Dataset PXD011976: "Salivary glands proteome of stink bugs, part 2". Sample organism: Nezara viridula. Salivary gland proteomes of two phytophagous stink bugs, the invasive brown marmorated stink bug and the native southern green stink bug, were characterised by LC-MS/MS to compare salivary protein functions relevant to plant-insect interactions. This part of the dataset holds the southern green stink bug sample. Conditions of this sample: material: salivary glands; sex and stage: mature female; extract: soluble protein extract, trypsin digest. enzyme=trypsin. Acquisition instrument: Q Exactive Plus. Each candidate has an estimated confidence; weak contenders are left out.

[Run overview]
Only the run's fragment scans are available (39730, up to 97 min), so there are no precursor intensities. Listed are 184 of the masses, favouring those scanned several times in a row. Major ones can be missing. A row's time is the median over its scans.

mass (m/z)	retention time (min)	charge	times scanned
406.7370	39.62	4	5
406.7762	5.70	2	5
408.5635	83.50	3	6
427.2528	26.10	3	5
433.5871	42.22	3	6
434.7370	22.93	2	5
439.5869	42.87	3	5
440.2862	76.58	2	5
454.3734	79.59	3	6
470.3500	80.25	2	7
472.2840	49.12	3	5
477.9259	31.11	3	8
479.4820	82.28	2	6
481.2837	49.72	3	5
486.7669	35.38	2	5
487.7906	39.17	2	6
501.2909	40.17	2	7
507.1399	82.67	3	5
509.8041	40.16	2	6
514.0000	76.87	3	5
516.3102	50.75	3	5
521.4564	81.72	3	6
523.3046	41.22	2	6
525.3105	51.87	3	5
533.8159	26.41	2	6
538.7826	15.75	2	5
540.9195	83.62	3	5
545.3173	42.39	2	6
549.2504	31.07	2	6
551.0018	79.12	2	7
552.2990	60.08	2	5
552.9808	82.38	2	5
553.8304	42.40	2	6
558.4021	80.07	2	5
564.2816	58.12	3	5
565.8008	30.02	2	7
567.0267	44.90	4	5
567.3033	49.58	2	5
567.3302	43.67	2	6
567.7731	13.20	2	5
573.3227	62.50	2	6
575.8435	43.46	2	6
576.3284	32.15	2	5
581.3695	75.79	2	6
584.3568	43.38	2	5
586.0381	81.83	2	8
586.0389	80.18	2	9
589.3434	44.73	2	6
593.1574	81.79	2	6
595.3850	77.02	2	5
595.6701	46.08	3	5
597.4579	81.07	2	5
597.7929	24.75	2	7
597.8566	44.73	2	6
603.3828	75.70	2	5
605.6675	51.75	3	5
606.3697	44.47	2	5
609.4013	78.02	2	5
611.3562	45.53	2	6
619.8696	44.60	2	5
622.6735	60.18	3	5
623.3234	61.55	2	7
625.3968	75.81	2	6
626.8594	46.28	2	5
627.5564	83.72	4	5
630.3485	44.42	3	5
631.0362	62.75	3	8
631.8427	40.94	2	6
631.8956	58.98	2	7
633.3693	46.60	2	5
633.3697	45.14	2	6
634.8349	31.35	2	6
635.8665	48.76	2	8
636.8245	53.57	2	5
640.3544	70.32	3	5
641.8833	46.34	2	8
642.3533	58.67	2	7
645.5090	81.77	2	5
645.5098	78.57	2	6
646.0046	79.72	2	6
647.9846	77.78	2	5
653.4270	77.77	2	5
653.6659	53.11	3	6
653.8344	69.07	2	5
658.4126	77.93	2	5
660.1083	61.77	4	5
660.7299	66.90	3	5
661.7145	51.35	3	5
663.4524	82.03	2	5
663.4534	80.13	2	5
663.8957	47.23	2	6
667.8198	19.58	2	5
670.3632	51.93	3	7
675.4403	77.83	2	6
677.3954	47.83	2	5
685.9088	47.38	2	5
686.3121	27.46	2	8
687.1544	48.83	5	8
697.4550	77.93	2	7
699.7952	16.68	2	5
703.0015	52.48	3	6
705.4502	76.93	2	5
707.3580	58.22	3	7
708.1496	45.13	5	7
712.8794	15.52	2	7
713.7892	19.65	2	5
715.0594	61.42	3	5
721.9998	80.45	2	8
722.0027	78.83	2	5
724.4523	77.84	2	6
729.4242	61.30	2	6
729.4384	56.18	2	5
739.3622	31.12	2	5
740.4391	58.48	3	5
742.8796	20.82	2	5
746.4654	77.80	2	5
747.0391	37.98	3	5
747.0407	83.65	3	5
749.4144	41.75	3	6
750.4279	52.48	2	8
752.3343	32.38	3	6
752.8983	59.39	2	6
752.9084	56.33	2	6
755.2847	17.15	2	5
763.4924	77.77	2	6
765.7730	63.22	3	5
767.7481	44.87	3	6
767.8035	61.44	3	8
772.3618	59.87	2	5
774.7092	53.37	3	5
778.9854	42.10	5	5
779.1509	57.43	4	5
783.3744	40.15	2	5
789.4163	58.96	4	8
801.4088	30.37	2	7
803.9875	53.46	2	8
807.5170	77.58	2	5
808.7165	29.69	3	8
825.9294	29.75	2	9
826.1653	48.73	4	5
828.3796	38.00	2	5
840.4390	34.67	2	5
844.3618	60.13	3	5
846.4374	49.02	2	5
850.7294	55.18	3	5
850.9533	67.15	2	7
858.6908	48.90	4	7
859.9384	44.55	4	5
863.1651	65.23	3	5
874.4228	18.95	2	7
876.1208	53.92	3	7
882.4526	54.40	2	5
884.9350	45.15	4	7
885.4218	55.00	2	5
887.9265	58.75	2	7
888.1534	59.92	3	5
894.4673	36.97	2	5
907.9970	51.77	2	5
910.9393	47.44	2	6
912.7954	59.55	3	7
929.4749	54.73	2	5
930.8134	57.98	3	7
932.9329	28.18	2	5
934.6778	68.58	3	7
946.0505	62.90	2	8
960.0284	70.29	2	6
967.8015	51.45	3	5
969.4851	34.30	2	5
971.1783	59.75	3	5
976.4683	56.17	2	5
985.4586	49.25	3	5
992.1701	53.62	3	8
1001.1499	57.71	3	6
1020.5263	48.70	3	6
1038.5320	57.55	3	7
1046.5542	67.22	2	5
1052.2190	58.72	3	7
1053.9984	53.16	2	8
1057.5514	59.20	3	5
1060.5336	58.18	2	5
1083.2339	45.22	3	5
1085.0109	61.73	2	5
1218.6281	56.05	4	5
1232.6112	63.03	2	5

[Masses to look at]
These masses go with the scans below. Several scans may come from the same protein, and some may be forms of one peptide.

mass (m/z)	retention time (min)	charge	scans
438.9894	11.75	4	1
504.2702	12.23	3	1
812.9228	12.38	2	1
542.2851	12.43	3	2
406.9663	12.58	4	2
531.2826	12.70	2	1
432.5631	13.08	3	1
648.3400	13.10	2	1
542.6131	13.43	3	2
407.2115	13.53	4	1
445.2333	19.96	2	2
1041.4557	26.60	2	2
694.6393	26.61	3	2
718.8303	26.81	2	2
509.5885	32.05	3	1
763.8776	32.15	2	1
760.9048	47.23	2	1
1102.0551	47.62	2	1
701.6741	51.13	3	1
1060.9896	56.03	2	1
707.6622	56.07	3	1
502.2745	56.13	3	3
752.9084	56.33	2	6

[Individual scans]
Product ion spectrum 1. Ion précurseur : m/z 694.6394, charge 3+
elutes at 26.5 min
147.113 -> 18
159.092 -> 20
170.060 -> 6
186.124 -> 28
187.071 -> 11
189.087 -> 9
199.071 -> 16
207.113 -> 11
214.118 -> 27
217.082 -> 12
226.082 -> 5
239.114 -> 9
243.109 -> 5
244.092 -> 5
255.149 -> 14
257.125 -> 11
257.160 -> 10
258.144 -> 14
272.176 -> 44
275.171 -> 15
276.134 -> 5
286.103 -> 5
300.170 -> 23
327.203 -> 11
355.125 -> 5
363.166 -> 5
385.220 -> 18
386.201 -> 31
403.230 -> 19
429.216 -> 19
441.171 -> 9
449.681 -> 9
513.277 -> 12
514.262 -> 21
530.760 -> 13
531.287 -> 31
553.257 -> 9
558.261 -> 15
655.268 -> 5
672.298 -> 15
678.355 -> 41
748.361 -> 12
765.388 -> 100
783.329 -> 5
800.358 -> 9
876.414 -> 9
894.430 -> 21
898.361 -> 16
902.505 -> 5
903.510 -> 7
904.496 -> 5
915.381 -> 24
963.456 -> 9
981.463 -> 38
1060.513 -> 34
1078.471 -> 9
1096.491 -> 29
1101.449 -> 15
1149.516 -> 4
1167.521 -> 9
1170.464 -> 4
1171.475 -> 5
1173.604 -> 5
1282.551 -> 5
Peak labels: 147.113 -> y1; 275.171 -> y2; 403.230 -> y3; 531.287 -> y4; 678.355 -> y5; 765.388 -> y6; 894.430 -> y7; 981.463 -> y8; 1096.491 -> y9; 1167.521 -> y10; 1282.551 -> y11; 300.170 -> b2; 429.216 -> b3; 558.261 -> b4; 672.298 -> b5; 800.358 -> b6; 915.381 -> b7; 1101.449 -> b9; 257.160 -> y2-H2O; 258.144 -> y2-NH3; 385.220 -> y3-H2O; 386.201 -> y3-NH3; 513.277 -> y4-H2O; 514.262 -> y4-NH3; 748.361 -> y6-NH3; 876.414 -> y7-H2O; 963.456 -> y8-H2O; 1078.471 -> y9-H2O; 1149.516 -> y10-H2O; 655.268 -> b5-NH3; 783.329 -> b6-NH3; 898.361 -> b7-NH3; 1170.464 -> b10-H2O; 272.176 -> a2; 187.071 -> internal DA; 189.087 -> internal SE-CO; 199.071 -> internal SE-H2O; 217.082 -> internal SE; 226.082 -> internal EN-H2O; 243.109 -> internal NQ; 244.092 -> internal EN; 257.125 -> internal QQ; 276.134 -> internal FQ; 363.166 -> internal SFQ; 159.092 -> Imm-W; 1171.475 -> b10-H2O isotope
Best candidate: WLEENQDADSESFQQQK, probability 99%
Source protein: Endoplasmic reticulum chaperone BIP (NEZAVI_LOCUS11032, A0A9P0HHD9)

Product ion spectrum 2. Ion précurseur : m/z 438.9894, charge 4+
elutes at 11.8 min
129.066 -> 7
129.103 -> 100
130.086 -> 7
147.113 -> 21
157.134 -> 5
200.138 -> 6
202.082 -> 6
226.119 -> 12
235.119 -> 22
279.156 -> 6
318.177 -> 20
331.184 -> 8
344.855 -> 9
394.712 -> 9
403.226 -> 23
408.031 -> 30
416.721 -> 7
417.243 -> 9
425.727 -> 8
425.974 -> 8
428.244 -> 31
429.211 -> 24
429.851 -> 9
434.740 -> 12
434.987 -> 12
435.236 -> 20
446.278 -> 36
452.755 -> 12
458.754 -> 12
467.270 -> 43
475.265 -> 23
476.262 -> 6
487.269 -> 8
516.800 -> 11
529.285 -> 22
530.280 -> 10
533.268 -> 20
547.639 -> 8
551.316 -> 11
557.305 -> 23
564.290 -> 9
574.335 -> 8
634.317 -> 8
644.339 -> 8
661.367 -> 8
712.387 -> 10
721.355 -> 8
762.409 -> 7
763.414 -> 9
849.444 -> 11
Peak labels: 147.113 -> y1; 318.177 -> y3; 533.268 -> y5; 634.317 -> y6; 721.355 -> y7; 712.387 -> y13++; 475.265 -> y13+++; 467.270 -> b8++; 516.800 -> b9++; 129.103 -> y1-H2O; 130.086 -> y1-NH3; 429.211 -> y4-NH3; 226.119 -> b2-NH3; 458.754 -> b8-NH3++; 551.316 -> b10-H2O++; 476.262 -> internal PHIQ
Best candidate: KNSKPHIQVSTSQGNK, probability 90%
Source protein: Endoplasmic reticulum chaperone BIP (NEZAVI_LOCUS11032, A0A9P0HHD9)

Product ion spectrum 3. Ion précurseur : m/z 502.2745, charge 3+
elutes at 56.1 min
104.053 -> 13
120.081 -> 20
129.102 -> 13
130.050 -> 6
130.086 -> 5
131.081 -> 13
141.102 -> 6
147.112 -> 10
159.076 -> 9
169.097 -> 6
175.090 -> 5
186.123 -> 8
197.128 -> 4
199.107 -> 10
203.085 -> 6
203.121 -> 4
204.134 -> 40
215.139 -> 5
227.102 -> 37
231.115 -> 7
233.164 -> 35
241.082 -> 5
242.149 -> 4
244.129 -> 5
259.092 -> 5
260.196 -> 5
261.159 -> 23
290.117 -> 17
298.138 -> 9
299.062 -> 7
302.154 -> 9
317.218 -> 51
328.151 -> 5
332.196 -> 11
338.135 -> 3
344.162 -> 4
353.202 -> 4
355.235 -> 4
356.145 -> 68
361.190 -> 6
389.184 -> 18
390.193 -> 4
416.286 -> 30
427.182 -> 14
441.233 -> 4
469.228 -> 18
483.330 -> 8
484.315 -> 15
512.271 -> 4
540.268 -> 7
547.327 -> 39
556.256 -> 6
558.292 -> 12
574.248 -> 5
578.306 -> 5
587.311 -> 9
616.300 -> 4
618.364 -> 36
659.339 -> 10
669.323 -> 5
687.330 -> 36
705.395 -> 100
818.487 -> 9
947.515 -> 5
Peak labels: 147.112 -> y1; 204.134 -> y2; 317.218 -> y3; 416.286 -> y4; 547.327 -> y5; 618.364 -> y6; 705.395 -> y7; 353.202 -> y7++; 818.487 -> y8; 947.515 -> y9; 587.311 -> y11++; 261.159 -> b2; 332.196 -> b3; 558.292 -> b5; 687.330 -> b6; 129.102 -> y1-H2O; 130.086 -> y1-NH3; 186.123 -> y2-H2O; 578.306 -> y11-H2O++; 669.323 -> b6-H2O; 233.164 -> a2; 659.339 -> a6; 131.081 -> internal SA-CO; 141.102 -> internal AP-CO; 159.076 -> internal SA; 169.097 -> internal AP; 175.090 -> internal AM-CO; 199.107 -> internal PE-CO; 203.085 -> internal AM; 203.121 -> internal MV-CO; 227.102 -> internal PE; 231.115 -> internal MV; 241.082 -> internal EE-H2O; 259.092 -> internal EE; 290.117 -> internal SAM; 298.138 -> internal APE; 302.154 -> internal AMV; 338.135 -> internal PEE-H2O; 356.145 -> internal PEE; 389.184 -> internal SAMV; 427.182 -> internal APEE; 469.228 -> internal PEEI; 104.053 -> Imm-M; 120.081 -> Imm-F
Best candidate: LFAPEEISAMVLGK, probability 99%
Source protein: Endoplasmic reticulum chaperone BIP (NEZAVI_LOCUS11032, A0A9P0HHD9)

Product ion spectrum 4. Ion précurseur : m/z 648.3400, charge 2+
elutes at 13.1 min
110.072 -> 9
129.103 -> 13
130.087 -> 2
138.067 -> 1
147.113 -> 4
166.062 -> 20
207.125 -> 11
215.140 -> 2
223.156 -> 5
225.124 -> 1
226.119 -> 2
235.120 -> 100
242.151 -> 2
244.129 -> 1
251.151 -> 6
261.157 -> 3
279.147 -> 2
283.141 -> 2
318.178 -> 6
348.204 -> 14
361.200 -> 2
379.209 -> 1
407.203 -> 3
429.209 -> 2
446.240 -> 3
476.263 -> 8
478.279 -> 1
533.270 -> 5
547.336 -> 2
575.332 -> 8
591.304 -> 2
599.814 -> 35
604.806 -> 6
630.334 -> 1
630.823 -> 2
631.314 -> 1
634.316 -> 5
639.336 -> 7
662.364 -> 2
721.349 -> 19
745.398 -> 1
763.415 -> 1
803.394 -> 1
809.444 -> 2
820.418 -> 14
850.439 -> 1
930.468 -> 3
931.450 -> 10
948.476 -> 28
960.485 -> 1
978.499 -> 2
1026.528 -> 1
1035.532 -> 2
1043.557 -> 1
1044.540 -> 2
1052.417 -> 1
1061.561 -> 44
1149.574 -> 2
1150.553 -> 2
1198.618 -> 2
Against scan 2, the neutral mass is about 457.26 Da lighter. Shared peaks include scan 2's y1, y3, y5, y6 and y7.
Peak labels: 147.113 -> y1; 261.157 -> y2; 318.178 -> y3; 446.240 -> y4; 533.270 -> y5; 634.316 -> y6; 721.349 -> y7; 820.418 -> y8; 948.476 -> y9; 1061.561 -> y10; 1198.618 -> y11; 599.814 -> y11++; 235.120 -> b2; 348.204 -> b3; 476.263 -> b4; 575.332 -> b5; 662.364 -> b6; 763.415 -> b7; 850.439 -> b8; 978.499 -> b9; 1035.532 -> b10; 1149.574 -> b11; 129.103 -> y1-H2O; 130.087 -> y1-NH3; 244.129 -> y2-NH3; 429.209 -> y4-NH3; 803.394 -> y8-NH3; 930.468 -> y9-H2O; 931.450 -> y9-NH3; 1043.557 -> y10-H2O; 1044.540 -> y10-NH3; 591.304 -> y11-NH3++; 745.398 -> b7-H2O; 960.485 -> b9-H2O; 207.125 -> a2; 547.336 -> a5; 639.336 -> p-H2O++; 223.156 -> internal HI-CO; 242.151 -> internal IQ; 251.151 -> internal HI; 379.209 -> internal HIQ; 478.279 -> internal HIQV; 110.072 -> Imm-H
Best candidate: PHIQVSTSQGNK, probability 99%
Source protein: Endoplasmic reticulum chaperone BIP (NEZAVI_LOCUS11032, A0A9P0HHD9)

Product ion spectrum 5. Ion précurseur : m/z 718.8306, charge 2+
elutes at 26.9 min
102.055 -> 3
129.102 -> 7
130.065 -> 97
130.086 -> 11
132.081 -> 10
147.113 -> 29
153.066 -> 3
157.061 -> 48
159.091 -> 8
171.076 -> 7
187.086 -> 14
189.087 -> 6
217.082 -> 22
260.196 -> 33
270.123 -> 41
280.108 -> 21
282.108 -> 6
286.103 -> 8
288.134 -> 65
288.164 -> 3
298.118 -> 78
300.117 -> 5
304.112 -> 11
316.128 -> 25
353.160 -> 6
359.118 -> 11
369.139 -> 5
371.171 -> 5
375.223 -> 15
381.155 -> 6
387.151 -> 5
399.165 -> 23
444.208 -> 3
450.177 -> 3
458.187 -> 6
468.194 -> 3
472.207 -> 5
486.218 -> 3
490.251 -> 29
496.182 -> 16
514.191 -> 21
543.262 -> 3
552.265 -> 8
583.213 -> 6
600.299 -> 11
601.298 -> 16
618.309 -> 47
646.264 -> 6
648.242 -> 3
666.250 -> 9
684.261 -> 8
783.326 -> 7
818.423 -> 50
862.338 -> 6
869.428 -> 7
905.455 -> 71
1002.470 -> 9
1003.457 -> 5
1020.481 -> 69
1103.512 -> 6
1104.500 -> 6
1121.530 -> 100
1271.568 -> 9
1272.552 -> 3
Peak labels: 147.113 -> y1; 260.196 -> y2; 375.223 -> y3; 490.251 -> y4; 618.309 -> y5; 818.423 -> y7; 905.455 -> y8; 1020.481 -> y9; 1121.530 -> y10; 316.128 -> b2; 129.102 -> y1-H2O; 130.086 -> y1-NH3; 600.299 -> y5-H2O; 1002.470 -> y9-H2O; 1003.457 -> y9-NH3; 1103.512 -> y10-H2O; 1104.500 -> y10-NH3; 552.265 -> y10-H2O++; 298.118 -> b2-H2O; 399.165 -> b3-H2O; 514.191 -> b4-H2O; 102.055 -> a1; 288.134 -> a2; 171.076 -> internal ST-H2O; 189.087 -> internal ST; 217.082 -> internal TD; 286.103 -> internal TDS-H2O; 304.112 -> internal TDS; 359.118 -> internal QDD; 444.208 -> internal TVQD; 458.187 -> internal VQDD; 159.091 -> Imm-W
Best candidate: EWTDSTVQDDIK, probability 99%
Source protein: Endoplasmic reticulum chaperone BIP (NEZAVI_LOCUS11032, A0A9P0HHD9)

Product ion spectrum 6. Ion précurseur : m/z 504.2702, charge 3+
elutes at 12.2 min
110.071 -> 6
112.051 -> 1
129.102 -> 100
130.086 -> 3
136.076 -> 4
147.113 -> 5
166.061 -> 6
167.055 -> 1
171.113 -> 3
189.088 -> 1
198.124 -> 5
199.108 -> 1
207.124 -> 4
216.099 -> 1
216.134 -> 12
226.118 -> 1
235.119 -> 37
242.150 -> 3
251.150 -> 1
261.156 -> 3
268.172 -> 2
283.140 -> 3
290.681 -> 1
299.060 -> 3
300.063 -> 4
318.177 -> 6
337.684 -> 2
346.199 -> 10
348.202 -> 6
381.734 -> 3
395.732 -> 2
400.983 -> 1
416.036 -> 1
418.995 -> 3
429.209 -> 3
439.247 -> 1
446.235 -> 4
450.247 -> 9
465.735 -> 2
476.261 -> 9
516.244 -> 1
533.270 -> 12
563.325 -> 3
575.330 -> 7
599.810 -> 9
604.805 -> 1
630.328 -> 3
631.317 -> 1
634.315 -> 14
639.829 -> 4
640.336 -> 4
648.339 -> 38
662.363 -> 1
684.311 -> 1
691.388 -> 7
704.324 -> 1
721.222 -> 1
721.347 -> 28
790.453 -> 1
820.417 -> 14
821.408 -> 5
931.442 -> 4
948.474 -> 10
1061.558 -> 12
Against scan 4, this peptide measures about 215.12 Da heavier. Recurring here: that scan's y4, y5, y6, y7, y8, y9, y10 and y11++. Shifted by that mass: scan 4's b2 to 450.247 (b4 here), b3 to 563.325 (b5 here), b4 to 691.388 (b6 here), b5 to 790.453 (b7 here).
Peak labels: 147.113 -> y1; 261.156 -> y2; 318.177 -> y3; 446.235 -> y4; 533.270 -> y5; 634.315 -> y6; 721.347 -> y7; 820.417 -> y8; 948.474 -> y9; 1061.558 -> y10; 599.810 -> y11++; 648.339 -> y12++; 216.134 -> b2; 450.247 -> b4; 563.325 -> b5; 691.388 -> b6; 346.199 -> b6++; 790.453 -> b7; 395.732 -> b7++; 439.247 -> b8++; 129.102 -> y1-H2O; 130.086 -> y1-NH3; 429.209 -> y4-NH3; 516.244 -> y5-NH3; 704.324 -> y7-NH3; 931.442 -> y9-NH3; 465.735 -> y9-H2O++; 639.829 -> y12-NH3++; 198.124 -> b2-H2O; 199.108 -> b2-NH3; 337.684 -> b6-NH3++; 189.088 -> internal ST; 207.124 -> internal PH-CO; 216.099 -> internal SQ; 235.119 -> internal PH; 242.150 -> internal IQ; 251.150 -> internal HI; 348.202 -> internal PHI; 476.261 -> internal PHIQ; 575.330 -> internal PHIQV; 662.363 -> internal PHIQVS; 110.071 -> Imm-H; 640.336 -> y12-NH3++ isotope
Best candidate: SKPHIQVSTSQGNK, probability 99%
Source protein: Endoplasmic reticulum chaperone BIP (NEZAVI_LOCUS11032, A0A9P0HHD9)

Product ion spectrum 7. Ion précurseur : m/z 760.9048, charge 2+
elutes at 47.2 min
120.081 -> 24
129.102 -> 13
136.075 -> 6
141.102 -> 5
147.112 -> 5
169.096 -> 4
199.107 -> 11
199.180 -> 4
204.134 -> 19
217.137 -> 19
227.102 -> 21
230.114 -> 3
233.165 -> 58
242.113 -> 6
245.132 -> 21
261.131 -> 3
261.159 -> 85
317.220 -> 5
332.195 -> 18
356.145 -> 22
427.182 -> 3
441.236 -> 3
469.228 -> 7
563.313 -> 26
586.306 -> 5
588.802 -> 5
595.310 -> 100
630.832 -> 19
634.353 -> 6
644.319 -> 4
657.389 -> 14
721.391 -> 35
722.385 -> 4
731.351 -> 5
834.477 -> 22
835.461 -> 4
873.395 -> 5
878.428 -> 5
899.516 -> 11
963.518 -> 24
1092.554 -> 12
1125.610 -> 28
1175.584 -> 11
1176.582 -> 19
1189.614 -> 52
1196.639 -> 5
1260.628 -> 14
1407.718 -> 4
Relative to scan 3, the neutral mass is about 15.99 Da heavier. Shared peaks include scan 3's b2, b3, y1, y2 and y3. Moved by the same mass: that scan's y5 to 563.313, y6 to 634.353, y7 to 721.391, y8 to 834.477, y9 to 963.518.
Peak labels: 147.112 -> y1; 204.134 -> y2; 317.220 -> y3; 563.313 -> y5; 634.353 -> y6; 721.391 -> y7; 834.477 -> y8; 963.518 -> y9; 1092.554 -> y10; 1189.614 -> y11; 595.310 -> y11++; 1260.628 -> y12; 630.832 -> y12++; 1407.718 -> y13; 261.159 -> b2; 332.195 -> b3; 129.102 -> y1-H2O; 657.389 -> y7-CH4SO; 899.516 -> y9-CH4SO; 1125.610 -> y11-CH4SO; 586.306 -> y11-H2O++; 233.165 -> a2; 141.102 -> internal AP-CO; 169.096 -> internal AP; 199.107 -> internal PE-CO; 227.102 -> internal PE; 356.145 -> internal PEE; 427.182 -> internal APEE; 469.228 -> internal PEEI; 120.081 -> Imm-F
Best candidate: LFAPEEISAM[Oxidation]VLGK, probability 99%
Source protein: Endoplasmic reticulum chaperone BIP (NEZAVI_LOCUS11032, A0A9P0HHD9)

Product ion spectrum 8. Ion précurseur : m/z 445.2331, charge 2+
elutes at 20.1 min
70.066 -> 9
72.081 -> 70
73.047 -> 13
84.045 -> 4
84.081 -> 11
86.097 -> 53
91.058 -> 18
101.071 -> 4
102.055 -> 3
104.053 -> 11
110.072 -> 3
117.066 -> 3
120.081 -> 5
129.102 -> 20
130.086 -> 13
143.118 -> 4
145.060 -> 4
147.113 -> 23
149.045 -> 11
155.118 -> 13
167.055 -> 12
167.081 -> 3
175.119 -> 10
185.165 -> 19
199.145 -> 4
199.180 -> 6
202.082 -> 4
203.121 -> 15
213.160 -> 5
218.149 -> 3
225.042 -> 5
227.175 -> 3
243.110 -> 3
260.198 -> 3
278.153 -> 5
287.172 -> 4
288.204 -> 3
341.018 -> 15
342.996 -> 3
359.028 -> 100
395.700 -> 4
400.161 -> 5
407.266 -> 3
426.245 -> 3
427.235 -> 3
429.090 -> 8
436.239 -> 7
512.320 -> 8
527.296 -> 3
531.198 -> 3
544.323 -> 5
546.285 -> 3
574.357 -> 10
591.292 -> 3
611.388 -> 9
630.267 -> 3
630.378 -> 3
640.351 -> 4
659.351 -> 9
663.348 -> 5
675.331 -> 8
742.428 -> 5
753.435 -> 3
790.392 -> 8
Peak labels: 147.113 -> y1; 260.198 -> y2; 407.266 -> y3; 544.323 -> y4; 659.351 -> y5; 790.392 -> y6; 395.700 -> y6++; 630.267 -> b5; 129.102 -> y1-H2O; 130.086 -> y1-NH3; 527.296 -> y4-NH3; 203.121 -> a2; 400.161 -> internal DHF; 531.198 -> internal MDHF; 72.081 -> Imm-V; 84.081 -> Imm-K-NH3; 86.097 -> Imm-L/I; 104.053 -> Imm-M; 110.072 -> Imm-H; 120.081 -> Imm-F
Best candidate: VMDHFIK, probability 99%
Source protein: Endoplasmic reticulum chaperone BIP (NEZAVI_LOCUS11032, A0A9P0HHD9)

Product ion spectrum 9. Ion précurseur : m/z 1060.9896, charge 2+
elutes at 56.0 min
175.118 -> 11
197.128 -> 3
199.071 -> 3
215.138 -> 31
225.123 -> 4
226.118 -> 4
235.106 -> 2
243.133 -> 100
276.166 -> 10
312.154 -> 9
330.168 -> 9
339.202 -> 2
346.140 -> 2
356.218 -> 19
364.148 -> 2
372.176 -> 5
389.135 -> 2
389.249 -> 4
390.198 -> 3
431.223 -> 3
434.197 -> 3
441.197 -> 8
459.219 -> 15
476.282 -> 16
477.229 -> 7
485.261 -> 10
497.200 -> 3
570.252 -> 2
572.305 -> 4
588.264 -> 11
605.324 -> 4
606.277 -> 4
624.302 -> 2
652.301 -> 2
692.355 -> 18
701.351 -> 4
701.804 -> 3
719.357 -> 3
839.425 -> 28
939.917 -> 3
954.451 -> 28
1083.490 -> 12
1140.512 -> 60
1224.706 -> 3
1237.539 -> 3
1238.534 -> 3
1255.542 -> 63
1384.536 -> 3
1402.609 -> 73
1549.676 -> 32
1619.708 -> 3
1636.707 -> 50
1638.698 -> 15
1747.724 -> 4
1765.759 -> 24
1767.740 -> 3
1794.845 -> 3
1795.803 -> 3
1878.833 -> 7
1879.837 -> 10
Peak labels: 175.118 -> y1; 276.166 -> y2; 389.249 -> y3; 476.282 -> y4; 605.324 -> y5; 692.355 -> y6; 839.425 -> y7; 954.451 -> y8; 1083.490 -> y9; 1140.512 -> y10; 1255.542 -> y11; 1402.609 -> y12; 701.804 -> y12++; 1549.676 -> y13; 1636.707 -> y14; 1765.759 -> y15; 1878.833 -> y16; 939.917 -> y16++; 243.133 -> b2; 356.218 -> b3; 485.261 -> b4; 719.357 -> b6; 1237.539 -> y11-H2O; 225.123 -> b2-H2O; 701.351 -> b6-H2O; 215.138 -> a2; 235.106 -> internal SF; 346.140 -> internal ESF-H2O; 364.148 -> internal ESF; 372.176 -> internal EIE; 497.200 -> internal SFFD; 1238.534 -> y11-H2O isotope; 1879.837 -> y16 isotope
Best candidate: IEIESFFDGEDFSESLTR, probability 99%
Source protein: Endoplasmic reticulum chaperone BIP (NEZAVI_LOCUS11032, A0A9P0HHD9)

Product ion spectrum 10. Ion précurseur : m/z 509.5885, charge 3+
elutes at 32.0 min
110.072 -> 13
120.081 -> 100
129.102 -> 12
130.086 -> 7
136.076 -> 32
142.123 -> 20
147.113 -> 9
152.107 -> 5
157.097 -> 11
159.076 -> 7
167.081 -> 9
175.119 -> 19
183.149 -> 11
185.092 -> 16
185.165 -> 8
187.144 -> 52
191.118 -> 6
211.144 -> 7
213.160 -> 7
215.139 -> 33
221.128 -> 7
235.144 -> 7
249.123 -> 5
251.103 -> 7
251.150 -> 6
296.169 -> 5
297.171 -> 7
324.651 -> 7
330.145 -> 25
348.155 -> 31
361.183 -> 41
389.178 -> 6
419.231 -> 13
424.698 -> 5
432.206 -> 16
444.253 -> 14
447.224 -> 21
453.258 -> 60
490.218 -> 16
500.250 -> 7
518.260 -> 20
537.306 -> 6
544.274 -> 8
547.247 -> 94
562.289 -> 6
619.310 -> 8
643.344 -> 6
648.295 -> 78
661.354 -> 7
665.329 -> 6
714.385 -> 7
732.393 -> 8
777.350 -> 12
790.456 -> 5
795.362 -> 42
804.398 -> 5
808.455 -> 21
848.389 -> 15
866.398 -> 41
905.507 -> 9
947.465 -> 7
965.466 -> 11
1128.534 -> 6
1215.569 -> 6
Peak labels: 175.119 -> y1; 361.183 -> y3; 547.247 -> y5; 648.295 -> y6; 324.651 -> y6++; 795.362 -> y7; 866.398 -> y8; 965.466 -> y9; 1128.534 -> y10; 1215.569 -> y11; 215.139 -> b2; 562.289 -> b5; 661.354 -> b6; 732.393 -> b7; 777.350 -> y7-H2O; 389.178 -> y7-H2O++; 848.389 -> y8-H2O; 424.698 -> y8-H2O++; 947.465 -> y9-H2O; 544.274 -> b5-H2O; 643.344 -> b6-H2O; 714.385 -> b7-H2O; 187.144 -> a2; 157.097 -> internal PS-CO; 159.076 -> internal TG; 167.081 -> internal PS-H2O; 185.092 -> internal PS; 221.128 -> internal FT-CO; 249.123 -> internal FT; 251.103 -> internal SY; 330.145 -> internal PSY-H2O; 348.155 -> internal PSY; 419.231 -> internal VAFT; 447.224 -> internal PSYV; 518.260 -> internal PSYVA; 665.329 -> internal PSYVAF; 120.081 -> Imm-F; 136.076 -> Imm-Y
Best candidate: ITPSYVAFTGEGER, probability 99%
Source protein: Endoplasmic reticulum chaperone BIP (NEZAVI_LOCUS11032, A0A9P0HHD9)

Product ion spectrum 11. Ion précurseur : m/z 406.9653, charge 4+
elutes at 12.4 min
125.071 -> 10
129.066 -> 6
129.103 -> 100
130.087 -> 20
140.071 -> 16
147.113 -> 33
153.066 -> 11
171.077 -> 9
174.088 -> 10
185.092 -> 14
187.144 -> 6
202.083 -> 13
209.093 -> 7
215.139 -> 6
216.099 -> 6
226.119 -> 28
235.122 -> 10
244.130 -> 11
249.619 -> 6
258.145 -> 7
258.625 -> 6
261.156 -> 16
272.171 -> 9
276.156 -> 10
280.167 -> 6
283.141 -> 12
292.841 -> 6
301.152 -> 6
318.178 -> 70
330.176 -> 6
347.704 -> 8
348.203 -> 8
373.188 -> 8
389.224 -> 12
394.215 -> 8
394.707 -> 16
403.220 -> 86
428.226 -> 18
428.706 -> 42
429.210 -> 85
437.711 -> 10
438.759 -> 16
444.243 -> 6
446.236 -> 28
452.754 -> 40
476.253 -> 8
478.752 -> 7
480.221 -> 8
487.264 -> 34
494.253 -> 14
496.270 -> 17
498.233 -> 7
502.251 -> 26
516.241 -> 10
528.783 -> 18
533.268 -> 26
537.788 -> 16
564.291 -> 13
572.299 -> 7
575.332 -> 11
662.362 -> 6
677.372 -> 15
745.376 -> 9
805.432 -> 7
Against scan 6, the neutral mass is about 114.04 Da heavier. Recurring here: that scan's y1, y2, y3, y4 and y5. Moved by the same mass, divided by the ion's charge: that scan's b2 to 330.176 (b3 here), b4 to 564.291 (b5 here), b5 to 677.372 (b6 here), b6 to 805.432 (b7 here), b6++ to 403.220 (b7++ here).
Peak labels: 147.113 -> y1; 261.156 -> y2; 318.178 -> y3; 446.236 -> y4; 533.268 -> y5; 202.083 -> b2; 330.176 -> b3; 564.291 -> b5; 677.372 -> b6; 805.432 -> b7; 403.220 -> b7++; 452.754 -> b8++; 496.270 -> b9++; 129.103 -> y1-H2O; 130.087 -> y1-NH3; 244.130 -> y2-NH3; 301.152 -> y3-NH3; 428.226 -> y4-H2O; 429.210 -> y4-NH3; 516.241 -> y5-NH3; 258.625 -> y5-NH3++; 394.215 -> b7-H2O++; 394.707 -> b7-NH3++; 444.243 -> b8-NH3++; 487.264 -> b9-H2O++; 537.788 -> b10-H2O++; 174.088 -> a2; 216.099 -> internal SQ; 348.203 -> internal PHI; 575.332 -> internal PHIQV; 662.362 -> internal PHIQVS
Best candidate: NSKPHIQVSTSQGNK, probability 99%
Source protein: Endoplasmic reticulum chaperone BIP (NEZAVI_LOCUS11032, A0A9P0HHD9)

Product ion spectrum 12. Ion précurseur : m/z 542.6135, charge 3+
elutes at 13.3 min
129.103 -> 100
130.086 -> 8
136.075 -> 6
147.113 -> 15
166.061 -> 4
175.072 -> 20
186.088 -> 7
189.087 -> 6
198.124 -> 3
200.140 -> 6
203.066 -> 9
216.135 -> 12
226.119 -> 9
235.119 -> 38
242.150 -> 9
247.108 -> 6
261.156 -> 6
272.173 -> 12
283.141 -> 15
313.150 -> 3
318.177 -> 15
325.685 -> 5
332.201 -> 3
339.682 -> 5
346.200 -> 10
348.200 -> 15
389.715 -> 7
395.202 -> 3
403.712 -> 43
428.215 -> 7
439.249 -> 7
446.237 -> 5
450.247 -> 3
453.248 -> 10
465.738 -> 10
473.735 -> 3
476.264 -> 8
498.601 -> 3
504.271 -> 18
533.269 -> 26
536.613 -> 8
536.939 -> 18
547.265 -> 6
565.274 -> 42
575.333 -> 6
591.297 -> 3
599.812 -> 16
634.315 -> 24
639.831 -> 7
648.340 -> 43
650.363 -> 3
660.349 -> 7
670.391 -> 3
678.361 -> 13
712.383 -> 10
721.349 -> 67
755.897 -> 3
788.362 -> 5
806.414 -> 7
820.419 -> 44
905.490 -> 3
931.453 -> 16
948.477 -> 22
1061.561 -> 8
Against scan 11, this peptide measures about 0.99 Da heavier. The peaks in common include that scan's y1, y2, y3, y4 and y5. Moved by the same mass, divided by the ion's charge: that scan's b2 to 203.066, b5 to 565.274, b6 to 678.361, b7 to 806.414, b7++ to 403.712.
Peak labels: 147.113 -> y1; 261.156 -> y2; 318.177 -> y3; 446.237 -> y4; 533.269 -> y5; 634.315 -> y6; 721.349 -> y7; 820.419 -> y8; 948.477 -> y9; 1061.561 -> y10; 599.812 -> y11++; 648.340 -> y12++; 712.383 -> y13++; 755.897 -> y14++; 504.271 -> y14+++; 203.066 -> b2; 428.215 -> b4; 565.274 -> b5; 283.141 -> b5++; 678.361 -> b6; 339.682 -> b6++; 806.414 -> b7; 403.712 -> b7++; 905.490 -> b8; 453.248 -> b8++; 129.103 -> y1-H2O; 130.086 -> y1-NH3; 931.453 -> y9-NH3; 465.738 -> y9-H2O++; 591.297 -> y11-NH3++; 639.831 -> y12-NH3++; 313.150 -> b3-H2O; 547.265 -> b5-H2O; 660.349 -> b6-H2O; 395.202 -> b7-NH3++; 175.072 -> a2; 650.363 -> a6; 536.613 -> p-H2O+++; 536.939 -> p-NH3+++; 186.088 -> internal QG; 189.087 -> internal ST; 198.124 -> internal SK-H2O; 216.135 -> internal SK; 235.119 -> internal PH; 242.150 -> internal IQ; 450.247 -> internal SKPH; 476.264 -> internal PHIQ; 575.333 -> internal PHIQV
Best candidate: N[Deamidated]SKPHIQVSTSQGNK, probability 99%
Source protein: Endoplasmic reticulum chaperone BIP (NEZAVI_LOCUS11032, A0A9P0HHD9)

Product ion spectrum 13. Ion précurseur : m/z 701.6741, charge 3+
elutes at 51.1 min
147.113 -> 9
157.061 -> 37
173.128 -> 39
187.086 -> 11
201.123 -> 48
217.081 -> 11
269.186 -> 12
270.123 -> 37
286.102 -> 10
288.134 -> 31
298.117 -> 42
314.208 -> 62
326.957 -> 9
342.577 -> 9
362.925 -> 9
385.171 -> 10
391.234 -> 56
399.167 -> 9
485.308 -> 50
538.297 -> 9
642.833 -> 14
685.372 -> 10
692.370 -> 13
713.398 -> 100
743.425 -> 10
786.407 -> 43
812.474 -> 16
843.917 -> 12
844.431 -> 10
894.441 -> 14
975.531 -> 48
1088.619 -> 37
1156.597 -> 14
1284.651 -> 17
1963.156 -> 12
Relative to scan 5, this peptide measures about 666.35 Da heavier. Recurring here: that scan's y1. Shifted by that mass: scan 5's y4 to 1156.597 (y9 here), y5 to 1284.651 (y10 here).
Peak labels: 147.113 -> y1; 391.234 -> y3; 538.297 -> y4; 685.372 -> y5; 1156.597 -> y9; 1284.651 -> y10; 642.833 -> y10++; 692.370 -> y11++; 786.407 -> y13++; 843.917 -> y14++; 894.441 -> y15++; 298.117 -> b2-H2O; 399.167 -> b3-H2O; 288.134 -> a2
Best candidate: EWTDSTVQDDIKFFPFK, probability 99%
Source protein: Endoplasmic reticulum chaperone BIP (NEZAVI_LOCUS11032, A0A9P0HHD9)
Probably co-isolated: SIIIYVPMPQLK (2+, m/z 701.41): 201.123 -> b2; 314.208 -> b3; 485.308 -> y4; 713.398 -> y6; 975.531 -> y8; 1088.619 -> y9

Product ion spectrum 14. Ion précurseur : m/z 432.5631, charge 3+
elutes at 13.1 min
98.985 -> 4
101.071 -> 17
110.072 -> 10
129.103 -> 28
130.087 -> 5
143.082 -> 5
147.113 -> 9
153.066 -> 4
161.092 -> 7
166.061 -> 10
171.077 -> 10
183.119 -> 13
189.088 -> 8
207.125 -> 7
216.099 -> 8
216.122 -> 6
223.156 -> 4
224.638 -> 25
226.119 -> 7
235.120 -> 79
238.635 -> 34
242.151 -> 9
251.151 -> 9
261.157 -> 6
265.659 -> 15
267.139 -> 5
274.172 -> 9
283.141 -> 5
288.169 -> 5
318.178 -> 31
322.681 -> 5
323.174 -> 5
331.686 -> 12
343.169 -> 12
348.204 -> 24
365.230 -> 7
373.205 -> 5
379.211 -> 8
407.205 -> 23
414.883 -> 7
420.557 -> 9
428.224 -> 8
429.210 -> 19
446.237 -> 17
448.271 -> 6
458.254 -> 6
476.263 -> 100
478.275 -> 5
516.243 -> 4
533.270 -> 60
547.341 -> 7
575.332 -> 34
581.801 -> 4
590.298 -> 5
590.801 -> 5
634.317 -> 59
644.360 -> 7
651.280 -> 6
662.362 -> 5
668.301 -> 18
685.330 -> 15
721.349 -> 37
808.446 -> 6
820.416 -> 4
The same neutral mass as scan 4, at another charge and at about the same time. The peaks in common include that scan's y1, y2, y3, y4, y5, y6, y7 and y8.
Peak labels: 147.113 -> y1; 261.157 -> y2; 318.178 -> y3; 446.237 -> y4; 533.270 -> y5; 267.139 -> y5++; 634.317 -> y6; 721.349 -> y7; 820.416 -> y8; 235.120 -> b2; 348.204 -> b3; 476.263 -> b4; 238.635 -> b4++; 575.332 -> b5; 288.169 -> b5++; 662.362 -> b6; 331.686 -> b6++; 129.103 -> y1-H2O; 130.087 -> y1-NH3; 428.224 -> y4-H2O; 429.210 -> y4-NH3; 516.243 -> y5-NH3; 458.254 -> b4-H2O; 322.681 -> b6-H2O++; 323.174 -> b6-NH3++; 373.205 -> b7-H2O++; 207.125 -> a2; 448.271 -> a4; 547.341 -> a5; 161.092 -> internal ST-CO; 171.077 -> internal ST-H2O; 189.088 -> internal ST; 216.099 -> internal SQ; 223.156 -> internal HI-CO; 242.151 -> internal IQ; 251.151 -> internal HI; 379.211 -> internal HIQ; 478.275 -> internal HIQV; 101.071 -> Imm-Q; 110.072 -> Imm-H
Best candidate: PHIQVSTSQGNK, probability 99%
Source protein: Endoplasmic reticulum chaperone BIP (NEZAVI_LOCUS11032, A0A9P0HHD9)

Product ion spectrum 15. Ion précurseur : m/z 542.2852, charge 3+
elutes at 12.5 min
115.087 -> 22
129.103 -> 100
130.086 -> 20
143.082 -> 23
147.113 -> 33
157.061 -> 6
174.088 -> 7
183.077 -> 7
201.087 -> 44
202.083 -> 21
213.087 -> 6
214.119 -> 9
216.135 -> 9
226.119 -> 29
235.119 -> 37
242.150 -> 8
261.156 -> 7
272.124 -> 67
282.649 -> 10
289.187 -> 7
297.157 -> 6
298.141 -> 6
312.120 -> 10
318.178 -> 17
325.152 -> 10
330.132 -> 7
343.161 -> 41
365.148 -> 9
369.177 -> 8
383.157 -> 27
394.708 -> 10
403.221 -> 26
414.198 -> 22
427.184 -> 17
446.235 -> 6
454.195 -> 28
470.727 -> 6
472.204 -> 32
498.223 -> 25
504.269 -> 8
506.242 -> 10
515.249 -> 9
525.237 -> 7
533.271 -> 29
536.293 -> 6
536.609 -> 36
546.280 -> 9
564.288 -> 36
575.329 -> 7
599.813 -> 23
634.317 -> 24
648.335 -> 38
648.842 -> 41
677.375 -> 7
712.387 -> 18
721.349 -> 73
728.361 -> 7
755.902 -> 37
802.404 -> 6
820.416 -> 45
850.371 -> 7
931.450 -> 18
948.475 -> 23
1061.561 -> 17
The same neutral mass as scan 11, in a different charge state and at about the same time. Recurring here: scan 11's b5, b6, b7++, y1, y2, y3, y4 and y5.
Peak labels: 147.113 -> y1; 261.156 -> y2; 318.178 -> y3; 446.235 -> y4; 533.271 -> y5; 634.317 -> y6; 721.349 -> y7; 820.416 -> y8; 948.475 -> y9; 1061.561 -> y10; 599.813 -> y11++; 648.335 -> y12++; 712.387 -> y13++; 755.902 -> y14++; 504.269 -> y14+++; 202.083 -> b2; 214.119 -> b4++; 564.288 -> b5; 282.649 -> b5++; 677.375 -> b6; 403.221 -> b7++; 129.103 -> y1-H2O; 130.086 -> y1-NH3; 802.404 -> y8-H2O; 931.450 -> y9-NH3; 546.280 -> b5-H2O; 394.708 -> b7-NH3++; 174.088 -> a2; 536.293 -> a5; 536.609 -> p-NH3+++; 216.135 -> internal SK; 235.119 -> internal PH; 242.150 -> internal IQ; 575.329 -> internal PHIQV; 648.842 -> y12++ isotope
Best candidate: NSKPHIQVSTSQGNK, probability 99%
Source protein: Endoplasmic reticulum chaperone BIP (NEZAVI_LOCUS11032, A0A9P0HHD9)

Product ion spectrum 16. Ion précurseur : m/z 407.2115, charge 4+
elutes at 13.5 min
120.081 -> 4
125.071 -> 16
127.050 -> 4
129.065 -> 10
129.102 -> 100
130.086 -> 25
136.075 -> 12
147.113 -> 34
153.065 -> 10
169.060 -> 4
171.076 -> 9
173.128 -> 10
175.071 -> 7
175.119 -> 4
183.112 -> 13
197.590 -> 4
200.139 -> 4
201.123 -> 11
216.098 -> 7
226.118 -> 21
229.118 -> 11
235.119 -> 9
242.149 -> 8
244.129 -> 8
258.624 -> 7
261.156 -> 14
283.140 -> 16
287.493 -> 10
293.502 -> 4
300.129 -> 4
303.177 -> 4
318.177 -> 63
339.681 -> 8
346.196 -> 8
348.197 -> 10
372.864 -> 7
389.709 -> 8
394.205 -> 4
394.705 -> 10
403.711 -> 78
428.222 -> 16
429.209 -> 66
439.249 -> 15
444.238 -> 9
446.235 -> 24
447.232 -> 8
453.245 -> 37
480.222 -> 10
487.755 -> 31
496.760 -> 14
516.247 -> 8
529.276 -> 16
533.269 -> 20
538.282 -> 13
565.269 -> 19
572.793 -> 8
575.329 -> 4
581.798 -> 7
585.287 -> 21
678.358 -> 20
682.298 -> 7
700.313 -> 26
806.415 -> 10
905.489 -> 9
Same neutral mass as scan 12, at another charge and at about the same time. The peaks in common include scan 12's b7++, b8, b8++, y1, y2, y3, y4 and y5.
Peak labels: 147.113 -> y1; 261.156 -> y2; 318.177 -> y3; 446.235 -> y4; 533.269 -> y5; 565.269 -> b5; 283.140 -> b5++; 678.358 -> b6; 339.681 -> b6++; 806.415 -> b7; 403.711 -> b7++; 905.489 -> b8; 453.245 -> b8++; 496.760 -> b9++; 394.205 -> b11+++; 129.102 -> y1-H2O; 130.086 -> y1-NH3; 244.129 -> y2-NH3; 428.222 -> y4-H2O; 429.209 -> y4-NH3; 258.624 -> y5-NH3++; 394.705 -> b7-H2O++; 444.238 -> b8-H2O++; 487.755 -> b9-H2O++; 538.282 -> b10-H2O++; 581.798 -> b11-H2O++; 175.071 -> a2; 216.098 -> internal SQ; 235.119 -> internal PH; 242.149 -> internal IQ; 300.129 -> internal QGN; 575.329 -> internal PHIQV
Best candidate: N[Deamidated]SKPHIQVSTSQGNK, probability 95%
Source protein: Endoplasmic reticulum chaperone BIP (NEZAVI_LOCUS11032, A0A9P0HHD9)

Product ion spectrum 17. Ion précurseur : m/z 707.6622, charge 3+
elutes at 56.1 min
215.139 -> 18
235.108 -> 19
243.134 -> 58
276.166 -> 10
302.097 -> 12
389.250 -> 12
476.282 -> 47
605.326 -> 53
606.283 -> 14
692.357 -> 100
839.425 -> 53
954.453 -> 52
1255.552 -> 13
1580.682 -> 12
The same neutral mass as scan 9, at another charge and at about the same time. The peaks in common include that scan's y2, y3, y4, y5, y6, y7, y8 and y11.
Peak labels: 276.166 -> y2; 389.250 -> y3; 476.282 -> y4; 605.326 -> y5; 692.357 -> y6; 839.425 -> y7; 954.453 -> y8; 1255.552 -> y11; 243.134 -> b2; 215.139 -> a2; 235.108 -> internal SF; 302.097 -> internal DGE
Best candidate: IEIESFFDGEDFSESLTR, probability 99%
Source protein: Endoplasmic reticulum chaperone BIP (NEZAVI_LOCUS11032, A0A9P0HHD9)

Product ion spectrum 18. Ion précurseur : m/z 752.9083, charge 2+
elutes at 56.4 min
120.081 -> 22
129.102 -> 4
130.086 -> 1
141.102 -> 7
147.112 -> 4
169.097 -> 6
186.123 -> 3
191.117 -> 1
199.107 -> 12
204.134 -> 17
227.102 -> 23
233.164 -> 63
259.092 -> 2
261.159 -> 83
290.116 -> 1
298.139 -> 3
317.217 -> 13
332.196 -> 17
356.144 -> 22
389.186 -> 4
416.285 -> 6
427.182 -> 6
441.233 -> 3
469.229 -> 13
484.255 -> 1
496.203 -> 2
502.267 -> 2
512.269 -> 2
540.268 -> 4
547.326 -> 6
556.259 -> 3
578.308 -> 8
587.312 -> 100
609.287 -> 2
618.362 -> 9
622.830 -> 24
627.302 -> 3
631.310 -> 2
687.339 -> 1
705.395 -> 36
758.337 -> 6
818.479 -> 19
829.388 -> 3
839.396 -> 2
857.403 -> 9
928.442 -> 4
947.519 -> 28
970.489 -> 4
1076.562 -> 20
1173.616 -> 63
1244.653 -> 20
The same neutral mass as scan 3, at another charge and at about the same time. Recurring here: that scan's y3, y4, y5, y6, y7, y8, y9 and y11++.
Peak labels: 147.112 -> y1; 204.134 -> y2; 317.217 -> y3; 416.285 -> y4; 547.326 -> y5; 618.362 -> y6; 705.395 -> y7; 818.479 -> y8; 947.519 -> y9; 1076.562 -> y10; 1173.616 -> y11; 587.312 -> y11++; 1244.653 -> y12; 622.830 -> y12++; 261.159 -> b2; 332.196 -> b3; 687.339 -> b6; 129.102 -> y1-H2O; 130.086 -> y1-NH3; 186.123 -> y2-H2O; 578.308 -> y11-H2O++; 233.164 -> a2; 141.102 -> internal AP-CO; 169.097 -> internal AP; 199.107 -> internal PE-CO; 227.102 -> internal PE; 259.092 -> internal EE; 290.116 -> internal SAM; 298.139 -> internal APE; 356.144 -> internal PEE; 389.186 -> internal SAMV; 427.182 -> internal APEE; 469.229 -> internal PEEI; 556.259 -> internal PEEIS; 120.081 -> Imm-F
Best candidate: LFAPEEISAMVLGK, probability 99%
Source protein: Endoplasmic reticulum chaperone BIP (NEZAVI_LOCUS11032, A0A9P0HHD9)

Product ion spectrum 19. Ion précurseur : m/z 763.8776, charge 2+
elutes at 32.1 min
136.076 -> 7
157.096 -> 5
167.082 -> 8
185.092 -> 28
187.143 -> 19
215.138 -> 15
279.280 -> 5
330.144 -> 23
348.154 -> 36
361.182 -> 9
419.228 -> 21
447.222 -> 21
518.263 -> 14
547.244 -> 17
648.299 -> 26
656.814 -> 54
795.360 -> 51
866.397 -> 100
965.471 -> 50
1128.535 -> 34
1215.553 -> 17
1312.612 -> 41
The same neutral mass as scan 10, at another charge and at about the same time. Recurring here: scan 10's y3, y5, y6, y7, y8, y9, y10 and y11.
Peak labels: 361.182 -> y3; 547.244 -> y5; 648.299 -> y6; 795.360 -> y7; 866.397 -> y8; 965.471 -> y9; 1128.535 -> y10; 1215.553 -> y11; 1312.612 -> y12; 656.814 -> y12++; 215.138 -> b2; 187.143 -> a2; 157.096 -> internal PS-CO; 167.082 -> internal PS-H2O; 185.092 -> internal PS; 330.144 -> internal PSY-H2O; 348.154 -> internal PSY; 419.228 -> internal VAFT; 447.222 -> internal PSYV; 518.263 -> internal PSYVA; 136.076 -> Imm-Y
Best candidate: ITPSYVAFTGEGER, probability 99%
Source protein: Endoplasmic reticulum chaperone BIP (NEZAVI_LOCUS11032, A0A9P0HHD9)

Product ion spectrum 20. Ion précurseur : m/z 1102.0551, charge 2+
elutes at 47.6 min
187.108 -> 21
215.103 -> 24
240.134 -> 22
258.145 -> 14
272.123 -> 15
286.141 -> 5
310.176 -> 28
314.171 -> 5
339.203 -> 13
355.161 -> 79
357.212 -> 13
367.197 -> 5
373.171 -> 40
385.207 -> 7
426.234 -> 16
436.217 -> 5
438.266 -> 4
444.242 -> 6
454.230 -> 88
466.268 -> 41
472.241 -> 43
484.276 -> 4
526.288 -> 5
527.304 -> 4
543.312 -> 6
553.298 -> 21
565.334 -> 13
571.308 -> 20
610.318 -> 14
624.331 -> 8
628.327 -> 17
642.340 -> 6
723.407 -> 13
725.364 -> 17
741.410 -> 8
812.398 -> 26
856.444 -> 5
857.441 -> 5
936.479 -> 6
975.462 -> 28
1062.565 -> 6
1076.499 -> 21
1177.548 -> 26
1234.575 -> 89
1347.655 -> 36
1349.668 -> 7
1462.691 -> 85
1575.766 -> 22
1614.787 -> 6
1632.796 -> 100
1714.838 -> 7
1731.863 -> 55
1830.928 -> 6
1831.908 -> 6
Peak labels: 310.176 -> y2; 466.268 -> y4; 565.334 -> y5; 725.364 -> y6; 812.398 -> y7; 975.462 -> y8; 1076.499 -> y9; 1177.548 -> y10; 1234.575 -> y11; 1347.655 -> y12; 1462.691 -> y13; 1575.766 -> y14; 1632.796 -> y15; 1731.863 -> y16; 1830.928 -> y17; 215.103 -> b2; 272.123 -> b3; 373.171 -> b4; 472.241 -> b5; 571.308 -> b6; 628.327 -> b7; 741.410 -> b8; 856.444 -> b9; 1614.787 -> y15-H2O; 1714.838 -> y16-NH3; 857.441 -> y16-H2O++; 355.161 -> b4-H2O; 454.230 -> b5-H2O; 553.298 -> b6-H2O; 610.318 -> b7-H2O; 723.407 -> b8-H2O; 187.108 -> a2; 444.242 -> a5; 543.312 -> a6; 240.134 -> internal VGT-H2O; 258.145 -> internal VGT; 286.141 -> internal GID; 357.212 -> internal VGTV; 385.207 -> internal VGID
Best candidate: DVGTVVGIDLGTTYSC[Carbamidomethyl]VGVYK, probability 99%
Source protein: Endoplasmic reticulum chaperone BIP (NEZAVI_LOCUS11032, A0A9P0HHD9)

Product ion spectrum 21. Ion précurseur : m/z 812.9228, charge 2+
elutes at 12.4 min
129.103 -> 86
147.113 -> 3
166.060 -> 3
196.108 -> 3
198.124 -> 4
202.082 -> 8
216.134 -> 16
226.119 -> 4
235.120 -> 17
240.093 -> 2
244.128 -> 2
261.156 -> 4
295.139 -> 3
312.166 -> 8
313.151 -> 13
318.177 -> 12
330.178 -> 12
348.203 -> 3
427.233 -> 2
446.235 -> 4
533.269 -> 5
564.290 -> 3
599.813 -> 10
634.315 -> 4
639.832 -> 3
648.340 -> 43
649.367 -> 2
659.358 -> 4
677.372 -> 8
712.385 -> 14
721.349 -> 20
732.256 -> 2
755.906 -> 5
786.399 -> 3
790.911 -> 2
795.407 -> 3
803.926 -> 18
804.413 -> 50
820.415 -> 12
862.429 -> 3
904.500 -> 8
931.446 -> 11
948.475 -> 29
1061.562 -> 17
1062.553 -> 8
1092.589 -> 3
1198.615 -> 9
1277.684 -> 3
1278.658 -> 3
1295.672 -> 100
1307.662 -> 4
The same neutral mass as scan 11, at another charge and at about the same time. Recurring here: that scan's b3, b5, b6, y1, y2, y3, y4 and y5.
Peak labels: 147.113 -> y1; 261.156 -> y2; 318.177 -> y3; 446.235 -> y4; 533.269 -> y5; 634.315 -> y6; 721.349 -> y7; 820.415 -> y8; 948.475 -> y9; 1061.562 -> y10; 1198.615 -> y11; 599.813 -> y11++; 1295.672 -> y12; 648.340 -> y12++; 712.385 -> y13++; 755.906 -> y14++; 202.082 -> b2; 330.178 -> b3; 427.233 -> b4; 564.290 -> b5; 677.372 -> b6; 904.500 -> b8; 1092.589 -> b10; 1307.662 -> b12; 129.103 -> y1-H2O; 244.128 -> y2-NH3; 931.446 -> y9-NH3; 1278.658 -> y12-NH3; 639.832 -> y12-NH3++; 312.166 -> b3-H2O; 313.151 -> b3-NH3; 659.358 -> b6-H2O; 803.926 -> p-H2O++; 804.413 -> p-NH3++; 198.124 -> internal SK-H2O; 216.134 -> internal SK; 235.120 -> internal PH; 348.203 -> internal PHI
Best candidate: NSKPHIQVSTSQGNK, probability 99%
Source protein: Endoplasmic reticulum chaperone BIP (NEZAVI_LOCUS11032, A0A9P0HHD9)

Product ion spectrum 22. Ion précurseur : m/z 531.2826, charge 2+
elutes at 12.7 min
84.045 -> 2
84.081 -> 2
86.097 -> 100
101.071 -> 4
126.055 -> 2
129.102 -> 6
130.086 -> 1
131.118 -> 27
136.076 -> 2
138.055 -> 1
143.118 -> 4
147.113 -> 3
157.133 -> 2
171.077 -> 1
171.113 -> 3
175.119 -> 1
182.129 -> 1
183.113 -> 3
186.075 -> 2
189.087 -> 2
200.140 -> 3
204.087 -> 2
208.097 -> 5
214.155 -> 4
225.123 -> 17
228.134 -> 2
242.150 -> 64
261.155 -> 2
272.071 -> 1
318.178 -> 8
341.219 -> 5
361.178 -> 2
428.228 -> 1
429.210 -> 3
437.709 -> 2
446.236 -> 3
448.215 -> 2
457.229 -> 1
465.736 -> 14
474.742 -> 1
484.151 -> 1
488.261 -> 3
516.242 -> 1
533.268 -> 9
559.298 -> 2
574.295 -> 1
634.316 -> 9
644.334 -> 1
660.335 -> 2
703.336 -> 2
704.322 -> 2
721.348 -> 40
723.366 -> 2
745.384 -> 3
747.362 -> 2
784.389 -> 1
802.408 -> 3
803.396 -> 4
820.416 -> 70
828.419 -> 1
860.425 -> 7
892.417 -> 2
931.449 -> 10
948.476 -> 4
Compared with scan 4, the neutral mass is about 234.11 Da lighter. Shared peaks include scan 4's y2, y3, y4, y5, y6, y7, y8 and y9. Shifted by that mass: scan 4's b4 to 242.150 (b2 here), b5 to 341.219 (b3 here).
Peak labels: 147.113 -> y1; 261.155 -> y2; 318.178 -> y3; 446.236 -> y4; 533.268 -> y5; 634.316 -> y6; 721.348 -> y7; 361.178 -> y7++; 820.416 -> y8; 948.476 -> y9; 474.742 -> y9++; 242.150 -> b2; 341.219 -> b3; 129.102 -> y1-H2O; 130.086 -> y1-NH3; 428.228 -> y4-H2O; 429.210 -> y4-NH3; 516.242 -> y5-NH3; 703.336 -> y7-H2O; 704.322 -> y7-NH3; 802.408 -> y8-H2O; 803.396 -> y8-NH3; 931.449 -> y9-NH3; 465.736 -> y9-H2O++; 225.123 -> b2-NH3; 784.389 -> b8-NH3; 214.155 -> a2; 171.077 -> internal ST-H2O; 189.087 -> internal ST; 200.140 -> internal QV-CO; 228.134 -> internal QV; 84.045 -> Imm-Q-NH3; 84.081 -> Imm-K-NH3; 86.097 -> Imm-L/I; 101.071 -> Imm-Q
Best candidate: IQVSTSQGNK, probability 99%
Source protein: Endoplasmic reticulum chaperone BIP (NEZAVI_LOCUS11032, A0A9P0HHD9)

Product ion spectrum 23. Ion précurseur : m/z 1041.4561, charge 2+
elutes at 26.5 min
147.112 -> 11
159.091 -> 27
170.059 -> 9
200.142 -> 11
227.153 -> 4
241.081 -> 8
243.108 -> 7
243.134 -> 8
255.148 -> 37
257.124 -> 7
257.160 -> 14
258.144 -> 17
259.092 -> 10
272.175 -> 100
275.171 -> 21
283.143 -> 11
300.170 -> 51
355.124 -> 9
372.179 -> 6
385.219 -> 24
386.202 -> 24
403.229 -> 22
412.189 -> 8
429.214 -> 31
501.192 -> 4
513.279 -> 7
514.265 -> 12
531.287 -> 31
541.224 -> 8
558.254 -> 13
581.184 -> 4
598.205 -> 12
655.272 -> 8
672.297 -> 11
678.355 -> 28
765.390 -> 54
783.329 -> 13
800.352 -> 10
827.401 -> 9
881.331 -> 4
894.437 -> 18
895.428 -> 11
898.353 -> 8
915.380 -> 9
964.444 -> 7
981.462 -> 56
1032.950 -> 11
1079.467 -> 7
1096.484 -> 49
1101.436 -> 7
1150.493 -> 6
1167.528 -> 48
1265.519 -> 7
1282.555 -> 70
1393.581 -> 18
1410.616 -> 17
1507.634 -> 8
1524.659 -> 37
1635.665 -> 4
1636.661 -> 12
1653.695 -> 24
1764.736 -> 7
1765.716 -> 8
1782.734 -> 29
The same neutral mass as scan 1, at another charge and at about the same time. Recurring here: that scan's y4, y5, y6, y7, y8, y9, y10 and y11.
Peak labels: 147.112 -> y1; 275.171 -> y2; 403.229 -> y3; 531.287 -> y4; 678.355 -> y5; 765.390 -> y6; 894.437 -> y7; 981.462 -> y8; 1096.484 -> y9; 1167.528 -> y10; 1282.555 -> y11; 1410.616 -> y12; 1524.659 -> y13; 1653.695 -> y14; 1782.734 -> y15; 300.170 -> b2; 429.214 -> b3; 558.254 -> b4; 672.297 -> b5; 800.352 -> b6; 915.380 -> b7; 1101.436 -> b9; 257.160 -> y2-H2O; 258.144 -> y2-NH3; 385.219 -> y3-H2O; 386.202 -> y3-NH3; 513.279 -> y4-H2O; 514.265 -> y4-NH3; 964.444 -> y8-NH3; 1079.467 -> y9-NH3; 1150.493 -> y10-NH3; 1265.519 -> y11-NH3; 1393.581 -> y12-NH3; 1507.634 -> y13-NH3; 1635.665 -> y14-H2O; 1636.661 -> y14-NH3; 1764.736 -> y15-H2O; 1765.716 -> y15-NH3; 655.272 -> b5-NH3; 783.329 -> b6-NH3; 898.353 -> b7-NH3; 272.175 -> a2; 1032.950 -> p-NH3++; 241.081 -> internal EE-H2O; 243.108 -> internal NQ; 243.134 -> internal LE; 257.124 -> internal QQ; 259.092 -> internal EE; 501.192 -> internal EENQ; 159.091 -> Imm-W
Best candidate: WLEENQDADSESFQQQK, probability 99%
Source protein: Endoplasmic reticulum chaperone BIP (NEZAVI_LOCUS11032, A0A9P0HHD9)

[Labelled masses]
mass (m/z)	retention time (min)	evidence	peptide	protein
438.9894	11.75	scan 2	KNSKPHIQVSTSQGNK	Endoplasmic reticulum chaperone BIP (A0A9P0HHD9)
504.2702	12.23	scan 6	SKPHIQVSTSQGNK	Endoplasmic reticulum chaperone BIP (A0A9P0HHD9)
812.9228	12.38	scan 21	NSKPHIQVSTSQGNK	Endoplasmic reticulum chaperone BIP (A0A9P0HHD9)
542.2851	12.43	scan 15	NSKPHIQVSTSQGNK	Endoplasmic reticulum chaperone BIP (A0A9P0HHD9)
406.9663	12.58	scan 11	NSKPHIQVSTSQGNK	Endoplasmic reticulum chaperone BIP (A0A9P0HHD9)
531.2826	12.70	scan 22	IQVSTSQGNK	Endoplasmic reticulum chaperone BIP (A0A9P0HHD9)
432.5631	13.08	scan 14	PHIQVSTSQGNK	Endoplasmic reticulum chaperone BIP (A0A9P0HHD9)
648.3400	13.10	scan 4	PHIQVSTSQGNK	Endoplasmic reticulum chaperone BIP (A0A9P0HHD9)
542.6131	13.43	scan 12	N[Deamidated]SKPHIQVSTSQGNK	Endoplasmic reticulum chaperone BIP (A0A9P0HHD9)
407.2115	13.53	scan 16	N[Deamidated]SKPHIQVSTSQGNK	Endoplasmic reticulum chaperone BIP (A0A9P0HHD9)
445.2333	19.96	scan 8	VMDHFIK	Endoplasmic reticulum chaperone BIP (A0A9P0HHD9)
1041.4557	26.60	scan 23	WLEENQDADSESFQQQK	Endoplasmic reticulum chaperone BIP (A0A9P0HHD9)
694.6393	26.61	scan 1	WLEENQDADSESFQQQK	Endoplasmic reticulum chaperone BIP (A0A9P0HHD9)
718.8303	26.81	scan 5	EWTDSTVQDDIK	Endoplasmic reticulum chaperone BIP (A0A9P0HHD9)
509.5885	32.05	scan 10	ITPSYVAFTGEGER	Endoplasmic reticulum chaperone BIP (A0A9P0HHD9)
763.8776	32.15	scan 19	ITPSYVAFTGEGER	Endoplasmic reticulum chaperone BIP (A0A9P0HHD9)
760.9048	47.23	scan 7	LFAPEEISAM[Oxidation]VLGK	Endoplasmic reticulum chaperone BIP (A0A9P0HHD9)
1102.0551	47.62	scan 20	DVGTVVGIDLGTTYSC[Carbamidomethyl]VGVYK	Endoplasmic reticulum chaperone BIP (A0A9P0HHD9)
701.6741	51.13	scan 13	EWTDSTVQDDIKFFPFK	Endoplasmic reticulum chaperone BIP (A0A9P0HHD9)
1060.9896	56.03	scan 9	IEIESFFDGEDFSESLTR	Endoplasmic reticulum chaperone BIP (A0A9P0HHD9)
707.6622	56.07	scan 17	IEIESFFDGEDFSESLTR	Endoplasmic reticulum chaperone BIP (A0A9P0HHD9)
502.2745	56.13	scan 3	LFAPEEISAMVLGK	Endoplasmic reticulum chaperone BIP (A0A9P0HHD9)
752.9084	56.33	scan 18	LFAPEEISAMVLGK	Endoplasmic reticulum chaperone BIP (A0A9P0HHD9)

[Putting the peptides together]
- Scans 1, 2, 3, 4, 5, 6, 7, 8, 9, 10, 11, 12, 13, 14, 15, 16, 17, 18, 19, 20, 21, 22 and 23: 13 peptides of Endoplasmic reticulum chaperone BIP (NEZAVI_LOCUS11032, A0A9P0HHD9). These scans cover residues 25-45, 60-73, 101-117, 121-150, 260-266, 305-322 and 602-618 of its 651 residues.